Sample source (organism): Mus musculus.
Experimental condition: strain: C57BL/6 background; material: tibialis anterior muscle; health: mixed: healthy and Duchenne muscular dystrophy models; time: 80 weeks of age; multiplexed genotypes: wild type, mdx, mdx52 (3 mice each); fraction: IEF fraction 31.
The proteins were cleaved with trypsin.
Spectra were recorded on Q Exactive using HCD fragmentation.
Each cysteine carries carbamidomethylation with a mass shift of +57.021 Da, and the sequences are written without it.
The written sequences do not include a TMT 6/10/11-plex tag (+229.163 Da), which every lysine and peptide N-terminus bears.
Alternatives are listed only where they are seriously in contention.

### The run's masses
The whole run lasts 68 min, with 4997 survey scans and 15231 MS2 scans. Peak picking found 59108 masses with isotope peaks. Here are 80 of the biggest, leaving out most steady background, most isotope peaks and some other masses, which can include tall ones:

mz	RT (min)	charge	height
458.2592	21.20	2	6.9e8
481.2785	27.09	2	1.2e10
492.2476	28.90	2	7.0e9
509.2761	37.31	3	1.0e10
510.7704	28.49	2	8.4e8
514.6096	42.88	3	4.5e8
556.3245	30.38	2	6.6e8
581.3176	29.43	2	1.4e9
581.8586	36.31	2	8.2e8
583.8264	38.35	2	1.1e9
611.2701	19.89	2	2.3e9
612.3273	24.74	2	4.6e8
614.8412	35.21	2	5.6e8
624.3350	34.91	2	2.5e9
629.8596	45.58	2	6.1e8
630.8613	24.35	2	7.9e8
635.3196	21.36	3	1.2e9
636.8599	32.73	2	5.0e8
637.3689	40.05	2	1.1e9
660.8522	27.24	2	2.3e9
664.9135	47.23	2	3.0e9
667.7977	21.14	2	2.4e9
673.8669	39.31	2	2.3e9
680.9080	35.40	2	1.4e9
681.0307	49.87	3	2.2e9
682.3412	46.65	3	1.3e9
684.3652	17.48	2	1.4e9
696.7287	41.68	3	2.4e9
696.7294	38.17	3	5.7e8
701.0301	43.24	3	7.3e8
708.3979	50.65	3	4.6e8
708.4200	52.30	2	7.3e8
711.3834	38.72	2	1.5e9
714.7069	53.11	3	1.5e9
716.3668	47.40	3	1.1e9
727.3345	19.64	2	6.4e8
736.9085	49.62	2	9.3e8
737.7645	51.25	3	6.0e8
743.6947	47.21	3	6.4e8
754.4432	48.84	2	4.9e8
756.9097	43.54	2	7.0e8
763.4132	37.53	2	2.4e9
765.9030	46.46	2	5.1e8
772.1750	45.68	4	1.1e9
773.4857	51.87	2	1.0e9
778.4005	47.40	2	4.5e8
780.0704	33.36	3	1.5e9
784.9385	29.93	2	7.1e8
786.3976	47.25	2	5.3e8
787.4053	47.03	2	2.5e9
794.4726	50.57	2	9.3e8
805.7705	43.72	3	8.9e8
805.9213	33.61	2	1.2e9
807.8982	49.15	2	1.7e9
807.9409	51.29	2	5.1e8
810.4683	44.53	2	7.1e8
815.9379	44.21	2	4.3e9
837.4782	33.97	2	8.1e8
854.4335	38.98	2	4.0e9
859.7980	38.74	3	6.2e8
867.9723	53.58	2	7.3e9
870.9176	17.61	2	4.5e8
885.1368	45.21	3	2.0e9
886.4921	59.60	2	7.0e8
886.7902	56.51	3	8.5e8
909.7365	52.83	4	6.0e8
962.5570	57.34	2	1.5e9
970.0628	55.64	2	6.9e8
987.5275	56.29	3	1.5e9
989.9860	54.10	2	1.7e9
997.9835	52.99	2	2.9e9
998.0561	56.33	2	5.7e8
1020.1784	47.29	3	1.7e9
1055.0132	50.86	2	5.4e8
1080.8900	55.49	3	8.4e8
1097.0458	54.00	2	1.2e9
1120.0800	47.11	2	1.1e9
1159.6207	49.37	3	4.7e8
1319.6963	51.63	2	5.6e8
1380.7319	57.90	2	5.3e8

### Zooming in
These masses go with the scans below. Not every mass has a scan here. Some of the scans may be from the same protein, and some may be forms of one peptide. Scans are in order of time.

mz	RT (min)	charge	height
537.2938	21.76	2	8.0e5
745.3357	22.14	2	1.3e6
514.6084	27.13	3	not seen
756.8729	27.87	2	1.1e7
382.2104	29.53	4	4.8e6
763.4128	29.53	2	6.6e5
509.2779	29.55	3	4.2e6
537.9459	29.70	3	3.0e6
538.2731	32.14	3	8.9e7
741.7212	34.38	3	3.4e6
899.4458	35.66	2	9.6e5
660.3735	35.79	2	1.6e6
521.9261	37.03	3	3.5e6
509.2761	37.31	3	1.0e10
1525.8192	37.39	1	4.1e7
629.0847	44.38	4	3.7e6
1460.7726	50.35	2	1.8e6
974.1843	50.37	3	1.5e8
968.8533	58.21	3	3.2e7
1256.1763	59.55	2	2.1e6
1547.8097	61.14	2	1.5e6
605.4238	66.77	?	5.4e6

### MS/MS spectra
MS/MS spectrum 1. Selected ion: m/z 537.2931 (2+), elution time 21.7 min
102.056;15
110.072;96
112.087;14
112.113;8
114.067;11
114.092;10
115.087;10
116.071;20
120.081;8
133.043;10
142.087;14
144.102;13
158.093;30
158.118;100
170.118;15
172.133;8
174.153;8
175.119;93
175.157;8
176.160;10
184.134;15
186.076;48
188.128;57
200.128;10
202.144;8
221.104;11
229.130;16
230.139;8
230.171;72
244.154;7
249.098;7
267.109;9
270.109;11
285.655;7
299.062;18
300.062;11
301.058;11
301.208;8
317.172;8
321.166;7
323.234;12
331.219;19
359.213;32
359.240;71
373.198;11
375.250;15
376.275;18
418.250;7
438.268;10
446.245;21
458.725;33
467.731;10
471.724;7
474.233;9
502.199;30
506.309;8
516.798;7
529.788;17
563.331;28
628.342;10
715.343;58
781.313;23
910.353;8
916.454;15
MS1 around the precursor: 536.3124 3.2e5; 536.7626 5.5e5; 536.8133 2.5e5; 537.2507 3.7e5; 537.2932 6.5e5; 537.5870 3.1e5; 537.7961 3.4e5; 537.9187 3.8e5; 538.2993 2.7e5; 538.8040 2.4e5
Fragment assignments: y1 at 175.119, y3 at 359.240, y6 at 628.342, b1 at 359.213, b2 at 446.245, b5 at 715.343, y1-NH3 at 158.093, y2-NH3 at 229.130, a1 at 331.219, a2 at 418.250, internal-PGD at 270.109, immonium E at 102.056, immonium R-NH3 at 112.087, whole tag at 230.171
Proposed peptide: ESPGDLAR - probable, 90%

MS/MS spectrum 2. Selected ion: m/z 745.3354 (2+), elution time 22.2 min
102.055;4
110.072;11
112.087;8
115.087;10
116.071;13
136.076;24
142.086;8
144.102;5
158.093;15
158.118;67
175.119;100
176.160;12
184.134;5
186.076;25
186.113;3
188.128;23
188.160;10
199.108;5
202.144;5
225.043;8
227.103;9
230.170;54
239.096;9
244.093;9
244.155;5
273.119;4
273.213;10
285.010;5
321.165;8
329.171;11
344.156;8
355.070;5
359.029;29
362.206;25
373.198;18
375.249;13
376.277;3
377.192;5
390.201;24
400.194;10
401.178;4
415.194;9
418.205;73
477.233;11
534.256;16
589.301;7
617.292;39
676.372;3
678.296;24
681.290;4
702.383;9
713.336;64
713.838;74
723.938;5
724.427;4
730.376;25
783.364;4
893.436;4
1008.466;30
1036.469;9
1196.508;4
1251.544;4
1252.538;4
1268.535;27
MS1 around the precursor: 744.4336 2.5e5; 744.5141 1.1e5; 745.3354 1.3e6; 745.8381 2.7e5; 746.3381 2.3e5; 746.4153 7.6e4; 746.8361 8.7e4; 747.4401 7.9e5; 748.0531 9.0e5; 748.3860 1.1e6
Fragment assignments: y1 at 175.119, y3 at 418.205, b1 at 390.201, b2 at 477.233, b3 at 534.256, b4 at 681.290, y1-NH3 at 158.093, y2-NH3 at 273.119, y3-H2O at 400.194, y3-NH3 at 401.178, y9-CH4SO at 1036.469, b4-CH4SO at 617.292, b5-CH4SO at 730.376, b6-CH4SO at 893.436, b7-CH4SO at 1008.466, a1 at 362.206, p-CH4SO++ at 713.336, immonium R-NH3 at 112.087, immonium Y at 136.076, whole tag at 230.170, p-CH4SO++ isotope at 713.838
Proposed peptide: CSGM[Oxidation]LYDQDR - confident, 99%

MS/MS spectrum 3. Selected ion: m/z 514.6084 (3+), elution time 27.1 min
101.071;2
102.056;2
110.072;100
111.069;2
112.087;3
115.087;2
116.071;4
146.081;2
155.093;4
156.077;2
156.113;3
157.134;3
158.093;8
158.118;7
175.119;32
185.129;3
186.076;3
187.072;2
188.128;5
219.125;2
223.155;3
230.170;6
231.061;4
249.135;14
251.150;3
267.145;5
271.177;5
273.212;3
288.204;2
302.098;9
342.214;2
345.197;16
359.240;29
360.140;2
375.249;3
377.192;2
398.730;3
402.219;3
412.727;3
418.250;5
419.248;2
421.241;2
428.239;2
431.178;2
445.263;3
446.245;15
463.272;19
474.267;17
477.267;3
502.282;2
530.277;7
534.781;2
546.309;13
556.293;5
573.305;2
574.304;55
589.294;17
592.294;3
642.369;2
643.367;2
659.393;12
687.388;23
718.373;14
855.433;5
Fragment assignments: nothing assigned
Proposed peptide: unknown

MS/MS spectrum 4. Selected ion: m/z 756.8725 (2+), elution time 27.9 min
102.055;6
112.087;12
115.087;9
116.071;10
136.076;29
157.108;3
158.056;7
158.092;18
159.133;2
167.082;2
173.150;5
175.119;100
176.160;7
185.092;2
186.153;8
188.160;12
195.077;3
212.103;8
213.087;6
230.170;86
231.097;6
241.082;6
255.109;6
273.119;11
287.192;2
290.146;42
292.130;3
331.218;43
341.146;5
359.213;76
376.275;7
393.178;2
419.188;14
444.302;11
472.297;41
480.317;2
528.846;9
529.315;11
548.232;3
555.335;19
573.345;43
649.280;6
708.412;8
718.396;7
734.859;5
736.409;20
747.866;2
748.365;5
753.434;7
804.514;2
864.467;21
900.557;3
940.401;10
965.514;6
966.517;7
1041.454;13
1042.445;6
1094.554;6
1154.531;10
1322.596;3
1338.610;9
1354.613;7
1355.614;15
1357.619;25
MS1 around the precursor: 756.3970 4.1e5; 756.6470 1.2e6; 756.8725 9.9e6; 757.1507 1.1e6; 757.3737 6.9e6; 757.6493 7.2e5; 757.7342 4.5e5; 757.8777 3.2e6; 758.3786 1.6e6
Fragment assignments: y1 at 175.119, y2 at 290.146, y3 at 419.188, y4 at 548.232, y5 at 649.280, y7 at 940.401, y8 at 1041.454, y9 at 1154.531, b1 at 359.213, b2 at 472.297, b3 at 573.345, b4 at 736.409, b5 at 864.467, b6 at 965.514, b7 at 1094.554, y1-H2O at 157.108, y1-NH3 at 158.092, y2-NH3 at 273.119, b3-H2O at 555.335, b4-H2O at 718.396, a1 at 331.218, a2 at 444.302, a4 at 708.412, p-H2O++ at 747.866, p-NH3++ at 748.365, internal-TE-H2O at 213.087, internal-TE at 231.097, internal-YQ at 292.130, internal-TYQ at 393.178, immonium E at 102.055, immonium R-NH3 at 112.087, immonium Y at 136.076, whole tag at 230.170, b6 isotope at 966.517
Proposed peptide: ELTYQTEEDR - confident, 99%

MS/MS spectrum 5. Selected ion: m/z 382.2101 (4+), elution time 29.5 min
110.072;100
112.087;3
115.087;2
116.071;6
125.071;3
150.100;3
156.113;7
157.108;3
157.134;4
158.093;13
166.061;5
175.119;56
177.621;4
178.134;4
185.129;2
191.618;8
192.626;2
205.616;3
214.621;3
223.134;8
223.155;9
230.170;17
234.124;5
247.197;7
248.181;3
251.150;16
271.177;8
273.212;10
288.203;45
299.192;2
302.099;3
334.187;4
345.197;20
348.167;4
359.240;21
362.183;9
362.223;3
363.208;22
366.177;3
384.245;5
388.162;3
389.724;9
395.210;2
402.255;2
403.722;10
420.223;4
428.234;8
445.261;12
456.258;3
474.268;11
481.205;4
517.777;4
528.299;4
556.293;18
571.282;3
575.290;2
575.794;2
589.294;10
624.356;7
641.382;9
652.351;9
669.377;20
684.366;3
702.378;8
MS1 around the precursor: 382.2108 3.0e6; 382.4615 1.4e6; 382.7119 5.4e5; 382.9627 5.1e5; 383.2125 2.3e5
Fragment assignments: y1 at 175.119, y2 at 288.203, y3 at 359.240, y4 at 474.268, y5 at 589.294, y6 at 702.378, y7++ at 420.223, b1 at 345.197, y1-H2O at 157.108, y1-NH3 at 158.093, y2-NH3 at 271.177, y4-H2O at 456.258, y5-H2O at 571.282, y6-H2O at 684.366, b2-H2O at 428.234, b3-H2O at 556.293, b4-H2O at 669.377, b5-H2O++ at 403.722, b7-H2O++ at 517.777, b8-H2O++ at 575.290, internal-AL-CO at 157.134, internal-AL at 185.129, internal-LH-CO at 223.155, internal-LH at 251.150, internal-DDA at 302.099, internal-HLD at 366.177, internal-HLDD at 481.205, immonium H at 110.072, immonium R-NH3 at 112.087, whole tag at 230.170, b8-H2O++ isotope at 575.794
Proposed peptide: DTQLHLDDALR - confident, 99%

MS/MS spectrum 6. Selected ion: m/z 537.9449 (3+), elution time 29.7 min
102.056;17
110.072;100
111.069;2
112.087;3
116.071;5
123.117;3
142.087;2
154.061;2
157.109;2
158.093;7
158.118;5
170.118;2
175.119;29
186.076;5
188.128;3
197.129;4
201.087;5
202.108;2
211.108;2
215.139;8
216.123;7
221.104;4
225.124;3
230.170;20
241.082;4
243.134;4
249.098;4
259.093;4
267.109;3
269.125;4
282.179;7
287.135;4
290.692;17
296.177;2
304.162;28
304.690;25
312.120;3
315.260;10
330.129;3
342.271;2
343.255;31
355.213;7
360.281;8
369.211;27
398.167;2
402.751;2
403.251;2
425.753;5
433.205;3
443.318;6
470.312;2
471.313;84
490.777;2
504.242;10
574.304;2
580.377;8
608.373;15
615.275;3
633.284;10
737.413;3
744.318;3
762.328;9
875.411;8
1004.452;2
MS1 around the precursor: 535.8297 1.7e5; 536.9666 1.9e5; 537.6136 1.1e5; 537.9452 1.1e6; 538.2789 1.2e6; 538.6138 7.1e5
Fragment assignments: y1 at 175.119, y2 at 304.162, y3 at 433.205, y4 at 504.242, y5 at 633.284, y6 at 762.328, y7 at 875.411, y8 at 1004.452, b1 at 343.255, b2 at 471.313, b3 at 608.373, b3++ at 304.690, b4 at 737.413, b4++ at 369.211, b5++ at 425.753, y1-H2O at 157.109, y1-NH3 at 158.093, y2-NH3 at 287.135, y5-H2O at 615.275, y6-H2O at 744.318, b3-NH3++ at 296.177, a1 at 315.260, a2 at 443.318, a3 at 580.377, internal-EA at 201.087, internal-EL-CO at 215.139, internal-EL-H2O at 225.124, internal-EE-H2O at 241.082, internal-EL at 243.134, internal-HE-H2O at 249.098, internal-EE at 259.093, internal-HE at 267.109, internal-EEA-H2O at 312.120, internal-EEA at 330.129, immonium E at 102.056, immonium H at 110.072, immonium R-NH3 at 112.087, whole tag at 230.170
Proposed peptide: IQHELEEAEER - possible, 50%; else LQHELEEAEER - possible, 50%
Mass alone cannot separate the I and L versions.

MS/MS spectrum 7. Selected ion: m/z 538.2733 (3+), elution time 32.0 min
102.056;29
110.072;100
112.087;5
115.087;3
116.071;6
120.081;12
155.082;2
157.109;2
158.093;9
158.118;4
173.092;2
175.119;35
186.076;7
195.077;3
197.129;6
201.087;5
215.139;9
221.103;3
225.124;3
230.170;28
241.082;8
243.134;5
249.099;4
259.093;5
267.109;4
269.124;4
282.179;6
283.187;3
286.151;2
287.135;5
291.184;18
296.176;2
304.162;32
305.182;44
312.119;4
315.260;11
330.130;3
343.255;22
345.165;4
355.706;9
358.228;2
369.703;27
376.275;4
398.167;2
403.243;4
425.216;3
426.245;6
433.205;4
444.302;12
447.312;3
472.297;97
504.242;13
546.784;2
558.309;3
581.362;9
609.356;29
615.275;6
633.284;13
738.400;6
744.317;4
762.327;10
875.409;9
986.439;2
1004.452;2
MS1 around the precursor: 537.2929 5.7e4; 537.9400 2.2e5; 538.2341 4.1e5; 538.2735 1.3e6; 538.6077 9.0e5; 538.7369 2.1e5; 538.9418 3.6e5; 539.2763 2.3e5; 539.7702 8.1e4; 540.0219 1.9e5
Fragment assignments: y1 at 175.119, y2 at 304.162, y3 at 433.205, y4 at 504.242, y5 at 633.284, y6 at 762.327, y7 at 875.409, y8 at 1004.452, b1 at 343.255, b2 at 472.297, b3 at 609.356, b3++ at 305.182, b4 at 738.400, b4++ at 369.703, b5++ at 426.245, y1-H2O at 157.109, y1-NH3 at 158.093, y2-H2O at 286.151, y2-NH3 at 287.135, y5-H2O at 615.275, y6-H2O at 744.317, y8-H2O at 986.439, b3-H2O++ at 296.176, a1 at 315.260, a2 at 444.302, a3 at 581.362, internal-EA-CO at 173.092, internal-EA at 201.087, internal-EL-CO at 215.139, internal-EL-H2O at 225.124, internal-EE-H2O at 241.082, internal-EL at 243.134, internal-EE at 259.093, internal-Q[Deamidated]H at 267.109, internal-EEA-H2O at 312.119, internal-EEA at 330.130, immonium E at 102.056, immonium H at 110.072, immonium R-NH3 at 112.087, whole tag at 230.170
Proposed peptide: IQ[Deamidated]HELEEAEER - possible, 50%; else LQ[Deamidated]HELEEAEER - possible, 50%
Mass alone cannot separate the I and L versions.

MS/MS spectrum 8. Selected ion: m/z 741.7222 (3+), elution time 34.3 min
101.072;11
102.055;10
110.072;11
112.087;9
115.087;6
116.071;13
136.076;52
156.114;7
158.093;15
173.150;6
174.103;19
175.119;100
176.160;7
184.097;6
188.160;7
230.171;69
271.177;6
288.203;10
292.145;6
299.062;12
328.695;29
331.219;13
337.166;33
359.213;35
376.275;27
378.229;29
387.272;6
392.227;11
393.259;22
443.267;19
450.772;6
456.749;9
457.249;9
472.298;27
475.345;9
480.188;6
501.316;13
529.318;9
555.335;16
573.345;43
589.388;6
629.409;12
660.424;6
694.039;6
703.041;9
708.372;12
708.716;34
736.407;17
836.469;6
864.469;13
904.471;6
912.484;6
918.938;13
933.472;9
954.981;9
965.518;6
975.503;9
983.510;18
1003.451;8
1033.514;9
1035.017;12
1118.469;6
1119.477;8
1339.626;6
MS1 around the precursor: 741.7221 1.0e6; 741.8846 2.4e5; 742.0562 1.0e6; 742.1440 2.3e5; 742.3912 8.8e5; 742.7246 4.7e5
Fragment assignments: nothing assigned
Proposed peptide: no peptide assigned

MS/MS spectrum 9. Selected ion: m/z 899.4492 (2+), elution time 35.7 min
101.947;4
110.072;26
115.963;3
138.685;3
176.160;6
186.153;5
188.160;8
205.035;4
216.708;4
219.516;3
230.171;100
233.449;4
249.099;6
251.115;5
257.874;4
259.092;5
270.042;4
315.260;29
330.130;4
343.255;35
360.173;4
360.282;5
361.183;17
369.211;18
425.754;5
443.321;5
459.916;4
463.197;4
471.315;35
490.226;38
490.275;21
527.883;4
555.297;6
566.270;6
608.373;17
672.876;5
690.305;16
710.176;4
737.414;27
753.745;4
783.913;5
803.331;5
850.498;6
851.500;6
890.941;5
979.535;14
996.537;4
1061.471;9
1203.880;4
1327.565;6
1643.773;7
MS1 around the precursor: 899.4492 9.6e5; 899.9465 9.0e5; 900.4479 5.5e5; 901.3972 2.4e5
Fragment assignments: y3 at 361.183, y4 at 490.226, y6 at 690.305, y9 at 1061.471, y11 at 1327.565, b1 at 343.255, b2 at 471.315, b3 at 608.373, b4 at 737.414, b5 at 850.498, b6 at 979.535, b6++ at 490.275, a1 at 315.260, a2 at 443.321, p-NH3++ at 890.941, internal-EE at 259.092, internal-EEA at 330.130, immonium H at 110.072, whole tag at 230.171, b5 isotope at 851.500
Proposed peptide: IQHELEEAEERAD - possible, 50%; else LQHELEEAEERAD - possible, 50%
Mass alone cannot separate the I and L versions.

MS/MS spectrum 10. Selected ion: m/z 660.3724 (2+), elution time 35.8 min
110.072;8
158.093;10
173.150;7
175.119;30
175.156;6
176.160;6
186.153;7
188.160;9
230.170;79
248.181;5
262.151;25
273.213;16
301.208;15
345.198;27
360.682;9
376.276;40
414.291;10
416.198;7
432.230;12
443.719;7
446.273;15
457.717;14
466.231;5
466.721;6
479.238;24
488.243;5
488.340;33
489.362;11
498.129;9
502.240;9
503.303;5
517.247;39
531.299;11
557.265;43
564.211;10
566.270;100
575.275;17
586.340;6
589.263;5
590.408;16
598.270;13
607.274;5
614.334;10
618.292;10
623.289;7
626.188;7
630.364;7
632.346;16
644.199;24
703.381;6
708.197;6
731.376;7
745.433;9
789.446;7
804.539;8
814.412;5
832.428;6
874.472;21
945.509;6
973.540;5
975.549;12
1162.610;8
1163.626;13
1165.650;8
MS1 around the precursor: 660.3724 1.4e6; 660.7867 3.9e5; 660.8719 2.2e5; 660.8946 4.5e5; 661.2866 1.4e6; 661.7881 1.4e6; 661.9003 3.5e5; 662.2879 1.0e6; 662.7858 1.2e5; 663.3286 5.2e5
Fragment assignments: y1 at 175.119, y4 at 446.273, y7 at 789.446, y9 at 975.549, b1 at 345.198, b2 at 432.230, b3 at 531.299, b4 at 632.346, b5 at 745.433, b6 at 874.472, b7 at 973.540, y1-NH3 at 158.093, b4-H2O at 614.334, a3 at 503.303, whole tag at 230.170
Proposed peptide: DSVTLEVTAR - confident, 99%

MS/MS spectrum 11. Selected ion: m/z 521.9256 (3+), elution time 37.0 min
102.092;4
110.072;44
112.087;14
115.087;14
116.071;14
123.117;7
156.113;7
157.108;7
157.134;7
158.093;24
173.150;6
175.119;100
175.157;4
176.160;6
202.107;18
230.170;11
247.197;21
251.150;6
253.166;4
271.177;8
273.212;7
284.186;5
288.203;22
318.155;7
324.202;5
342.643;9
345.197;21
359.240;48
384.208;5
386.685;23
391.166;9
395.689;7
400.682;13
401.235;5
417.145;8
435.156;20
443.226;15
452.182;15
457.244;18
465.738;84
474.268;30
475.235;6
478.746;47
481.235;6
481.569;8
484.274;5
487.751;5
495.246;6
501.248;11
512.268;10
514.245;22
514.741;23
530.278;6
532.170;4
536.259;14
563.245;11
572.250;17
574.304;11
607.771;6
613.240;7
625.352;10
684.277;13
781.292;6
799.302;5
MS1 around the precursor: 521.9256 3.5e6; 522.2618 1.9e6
Relative to scan 5, the neutral mass is about 37.94 Da heavier. Recurring here: that scan's b1, y1, y2, y3 and y4.
Fragment assignments: y1 at 175.119, y2 at 288.203, y3 at 359.240, y4 at 474.268, b1 at 345.197, b3 at 574.304, y1-H2O at 157.108, y1-NH3 at 158.093, y2-NH3 at 271.177, y4-NH3 at 457.244, immonium H at 110.072, immonium R-NH3 at 112.087, whole tag at 230.170
Proposed peptide: DTQLHLDDALR with a calcium ion in place of two protons (+37.947 Da) (unlocalised) - probable, 90%

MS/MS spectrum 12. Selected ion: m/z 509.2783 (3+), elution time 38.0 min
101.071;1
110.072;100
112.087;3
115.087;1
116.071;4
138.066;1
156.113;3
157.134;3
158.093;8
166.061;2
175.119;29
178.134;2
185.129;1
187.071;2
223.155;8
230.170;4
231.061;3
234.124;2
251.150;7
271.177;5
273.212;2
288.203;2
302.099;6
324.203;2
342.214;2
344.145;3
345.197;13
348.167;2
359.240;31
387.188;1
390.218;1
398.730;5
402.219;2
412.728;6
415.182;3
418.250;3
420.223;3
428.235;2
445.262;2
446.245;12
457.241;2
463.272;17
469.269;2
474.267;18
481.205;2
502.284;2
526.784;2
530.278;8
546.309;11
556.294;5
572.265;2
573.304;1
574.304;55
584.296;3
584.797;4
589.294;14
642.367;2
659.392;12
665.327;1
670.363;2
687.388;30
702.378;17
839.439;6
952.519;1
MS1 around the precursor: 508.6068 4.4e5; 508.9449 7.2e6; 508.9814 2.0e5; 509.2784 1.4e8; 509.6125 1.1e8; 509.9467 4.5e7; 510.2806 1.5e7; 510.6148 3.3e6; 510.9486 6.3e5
The same neutral mass as scan 5, at another charge, but 9 min later. Shared peaks include that scan's b1, y1, y2, y3, y4, y5, y6 and y7++.
Fragment assignments: y1 at 175.119, y2 at 288.203, y3 at 359.240, y4 at 474.267, y5 at 589.294, y6 at 702.378, y7 at 839.439, y7++ at 420.223, y8 at 952.519, b1 at 345.197, b2 at 446.245, b3 at 574.304, b4 at 687.388, b5++ at 412.728, b6++ at 469.269, b7++ at 526.784, b8++ at 584.296, y1-NH3 at 158.093, y2-NH3 at 271.177, y3-NH3 at 342.214, y4-NH3 at 457.241, y5-NH3 at 572.265, b2-H2O at 428.235, b3-H2O at 556.294, b4-NH3 at 670.363, a2 at 418.250, a3 at 546.309, a4 at 659.392, internal-AL-CO at 157.134, internal-AL at 185.129, internal-DA at 187.071, internal-LH-CO at 223.155, internal-DD at 231.061, internal-LH at 251.150, internal-DDA at 302.099, internal-LDD at 344.145, internal-LDDA at 415.182, internal-HLDD at 481.205, immonium Q at 101.071, immonium H at 110.072, immonium R-NH3 at 112.087, whole tag at 230.170, b8++ isotope at 584.797
Proposed peptide: DTQLHLDDALR - confident, 99%

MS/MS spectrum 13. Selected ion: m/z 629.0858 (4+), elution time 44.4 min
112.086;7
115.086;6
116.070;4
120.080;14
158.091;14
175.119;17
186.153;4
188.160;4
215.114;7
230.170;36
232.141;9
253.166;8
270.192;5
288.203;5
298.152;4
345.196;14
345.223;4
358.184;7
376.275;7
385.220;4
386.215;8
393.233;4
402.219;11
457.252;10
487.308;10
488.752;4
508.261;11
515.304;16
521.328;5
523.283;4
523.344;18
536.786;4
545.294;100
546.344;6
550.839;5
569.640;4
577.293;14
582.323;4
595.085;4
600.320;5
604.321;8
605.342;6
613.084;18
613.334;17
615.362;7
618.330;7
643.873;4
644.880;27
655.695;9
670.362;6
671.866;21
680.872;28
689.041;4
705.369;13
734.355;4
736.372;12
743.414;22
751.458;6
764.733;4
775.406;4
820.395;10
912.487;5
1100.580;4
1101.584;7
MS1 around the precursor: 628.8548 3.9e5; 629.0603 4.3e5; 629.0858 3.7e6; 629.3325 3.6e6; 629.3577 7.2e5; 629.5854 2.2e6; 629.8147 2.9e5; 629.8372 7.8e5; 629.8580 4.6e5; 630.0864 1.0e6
Fragment assignments: nothing assigned
Proposed peptide: unknown

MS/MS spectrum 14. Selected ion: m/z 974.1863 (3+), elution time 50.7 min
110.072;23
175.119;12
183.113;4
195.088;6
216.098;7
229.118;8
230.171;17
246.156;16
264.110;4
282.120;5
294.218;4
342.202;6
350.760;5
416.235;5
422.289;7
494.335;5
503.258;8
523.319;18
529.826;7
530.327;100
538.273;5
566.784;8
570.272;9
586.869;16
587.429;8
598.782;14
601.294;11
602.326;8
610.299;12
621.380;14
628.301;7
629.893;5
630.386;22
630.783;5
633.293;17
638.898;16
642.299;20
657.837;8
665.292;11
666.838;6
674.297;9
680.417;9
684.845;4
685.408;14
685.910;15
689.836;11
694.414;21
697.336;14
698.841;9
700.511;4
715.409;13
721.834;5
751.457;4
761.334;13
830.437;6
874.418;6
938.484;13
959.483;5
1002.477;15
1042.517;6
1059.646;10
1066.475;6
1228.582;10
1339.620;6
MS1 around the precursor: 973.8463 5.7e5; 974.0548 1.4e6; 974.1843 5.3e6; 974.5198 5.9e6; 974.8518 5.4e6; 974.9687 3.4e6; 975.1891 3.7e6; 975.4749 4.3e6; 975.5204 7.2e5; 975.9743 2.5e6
Fragment assignments: y1 at 175.119, y2 at 246.156, y4 at 503.258, y5 at 602.326, y6 at 715.409, y7 at 830.437, y8 at 959.483, b1 at 587.429, b1++ at 294.218, b2 at 700.511, b2++ at 350.760, b3++ at 422.289, b5 at 1059.646, b5++ at 530.327, b6++ at 586.869, b7++ at 630.386, b8++ at 694.414, y9-CH4SO at 1042.517, y11-CH4SO at 1228.582, b7-H2O++ at 621.380, b8-H2O++ at 685.408, internal-SQ at 216.098, internal-DI at 229.118, whole tag at 230.171, b8-H2O++ isotope at 685.910
Proposed peptide: KLE[Methyl]TDISQIQGEM[Oxidation]EDIVQEAR - probable, 90%

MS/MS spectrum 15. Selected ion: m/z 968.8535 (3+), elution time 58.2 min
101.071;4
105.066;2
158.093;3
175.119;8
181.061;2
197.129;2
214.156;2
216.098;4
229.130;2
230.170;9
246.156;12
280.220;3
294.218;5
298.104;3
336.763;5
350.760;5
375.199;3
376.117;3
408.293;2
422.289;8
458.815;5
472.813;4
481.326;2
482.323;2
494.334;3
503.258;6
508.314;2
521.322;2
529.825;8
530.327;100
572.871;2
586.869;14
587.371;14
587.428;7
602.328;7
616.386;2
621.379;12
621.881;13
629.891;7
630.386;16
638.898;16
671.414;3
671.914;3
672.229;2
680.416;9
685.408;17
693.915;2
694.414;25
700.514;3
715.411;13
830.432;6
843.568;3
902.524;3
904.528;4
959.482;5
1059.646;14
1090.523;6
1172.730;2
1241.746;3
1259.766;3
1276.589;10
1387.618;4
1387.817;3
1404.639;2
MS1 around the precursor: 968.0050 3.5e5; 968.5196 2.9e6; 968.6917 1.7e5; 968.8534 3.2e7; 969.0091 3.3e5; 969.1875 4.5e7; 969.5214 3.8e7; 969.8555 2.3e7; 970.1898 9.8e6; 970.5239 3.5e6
Against scan 14, this peptide measures about 16.00 Da lighter. Shared peaks include scan 14's b8++, y1, y2, y4, y5, y6, y7 and y8.
Fragment assignments: y1 at 175.119, y2 at 246.156, y3 at 375.199, y4 at 503.258, y5 at 602.328, y6 at 715.411, y7 at 830.432, y8 at 959.482, y9 at 1090.523, y11 at 1276.589, y12 at 1404.639, b1 at 587.428, b1++ at 294.218, b2 at 700.514, b2++ at 350.760, b3 at 843.568, b3++ at 422.289, b4++ at 472.813, b5 at 1059.646, b5++ at 530.327, b6 at 1172.730, b6++ at 586.869, b7 at 1259.766, b7++ at 630.386, b8 at 1387.817, b8++ at 694.414, y1-NH3 at 158.093, y2-NH3 at 229.130, y12-NH3 at 1387.618, b5-H2O++ at 521.322, b7-H2O at 1241.746, b7-H2O++ at 621.379, b8-H2O++ at 685.408, internal-SQ at 216.098, internal-MED at 376.117, immonium Q at 101.071, whole tag at 230.170, b6++ isotope at 587.371, b7-H2O++ isotope at 621.881
Proposed peptide: KLE[Methyl]TDISQIQGEMEDIVQEAR - probable, 90%

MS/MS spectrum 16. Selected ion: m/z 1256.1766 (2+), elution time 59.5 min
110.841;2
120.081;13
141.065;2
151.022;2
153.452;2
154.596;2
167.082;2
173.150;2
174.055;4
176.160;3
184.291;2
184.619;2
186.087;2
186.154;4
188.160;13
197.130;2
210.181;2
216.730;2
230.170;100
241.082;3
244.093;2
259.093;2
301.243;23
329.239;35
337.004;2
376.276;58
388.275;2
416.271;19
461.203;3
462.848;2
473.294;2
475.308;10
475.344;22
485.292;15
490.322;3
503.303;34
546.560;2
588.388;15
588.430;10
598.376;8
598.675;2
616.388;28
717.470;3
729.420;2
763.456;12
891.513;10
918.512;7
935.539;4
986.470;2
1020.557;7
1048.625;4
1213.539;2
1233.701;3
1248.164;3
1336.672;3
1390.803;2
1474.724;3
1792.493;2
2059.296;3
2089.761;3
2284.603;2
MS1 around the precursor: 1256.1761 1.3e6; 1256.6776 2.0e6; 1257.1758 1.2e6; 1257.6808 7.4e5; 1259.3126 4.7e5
Fragment assignments: y1 at 376.276, y2 at 475.344, y3 at 588.430, y4 at 717.470, y5 at 935.539, y6 at 1048.625, y8 at 1233.701, b1 at 329.239, b2 at 416.271, b3 at 503.303, b4 at 616.388, b5 at 763.456, b6 at 891.513, b7 at 1020.557, y5-NH3 at 918.512, b3-H2O at 485.292, b4-H2O at 598.376, a1 at 301.243, a2 at 388.275, a3 at 475.308, a4 at 588.388, internal-GQ at 186.087, internal-EE-H2O at 241.082, internal-EE at 259.093, internal-IW[Dioxidation]E at 461.203, immonium F at 120.081, whole tag at 230.170
Proposed peptide: VSSIFQEEEGQIW[Dioxidation]ELVK - probable, 90%

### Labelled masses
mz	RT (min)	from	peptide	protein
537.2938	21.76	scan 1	ESPGDLAR	Zzef1
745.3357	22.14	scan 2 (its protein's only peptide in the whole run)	CSGM[Oxidation]LYDQDR	Cilp (rests on one peptide)
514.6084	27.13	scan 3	unassigned	-
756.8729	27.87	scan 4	ELTYQTEEDR	Myh4 (or a close relative)
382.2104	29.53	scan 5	DTQLHLDDALR	Myh4 (or a close relative)
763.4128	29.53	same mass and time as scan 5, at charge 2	DTQLHLDDALR	Myh4 (or a close relative)
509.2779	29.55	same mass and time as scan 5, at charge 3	DTQLHLDDALR	Myh4 (or a close relative)
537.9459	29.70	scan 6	IQHELEEAEER (I or L uncertain)	Myh4 (or a close relative)
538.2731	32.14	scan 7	IQ[Deamidated]HELEEAEER (I or L uncertain)	Myh4 (or a close relative)
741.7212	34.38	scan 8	unassigned	-
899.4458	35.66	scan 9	IQHELEEAEERAD (I or L uncertain)	Myh4 (or a close relative)
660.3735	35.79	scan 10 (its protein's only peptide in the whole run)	DSVTLEVTAR	Pgghg (rests on one peptide)
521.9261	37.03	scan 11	DTQLHLDDALR plus a calcium ion in place of two protons (+37.947 Da), site not determined	Myh4 (or a close relative)
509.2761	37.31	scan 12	DTQLHLDDALR	Myh4 (or a close relative)
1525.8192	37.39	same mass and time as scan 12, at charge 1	DTQLHLDDALR	Myh4 (or a close relative)
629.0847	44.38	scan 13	unassigned	-
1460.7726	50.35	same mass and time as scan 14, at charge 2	KLE[Methyl]TDISQIQGEM[Oxidation]EDIVQEAR	Myh4 (or a close relative)
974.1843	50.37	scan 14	KLE[Methyl]TDISQIQGEM[Oxidation]EDIVQEAR	Myh4 (or a close relative)
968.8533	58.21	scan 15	KLE[Methyl]TDISQIQGEMEDIVQEAR	Myh4 (or a close relative)
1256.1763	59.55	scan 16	VSSIFQEEEGQIW[Dioxidation]ELVK	Nes
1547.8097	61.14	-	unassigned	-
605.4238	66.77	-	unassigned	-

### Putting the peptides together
- Scans 4, 5, 6, 7, 9, 11, 12, 14 and 15: 5 peptides of Myosin-4 (Myh4, Q5SX39). These scans cover residues 1656-1666, 1733-1753, 1853-1862 and 1903-1915 of its 1939 residues. Each could also come from a close relative.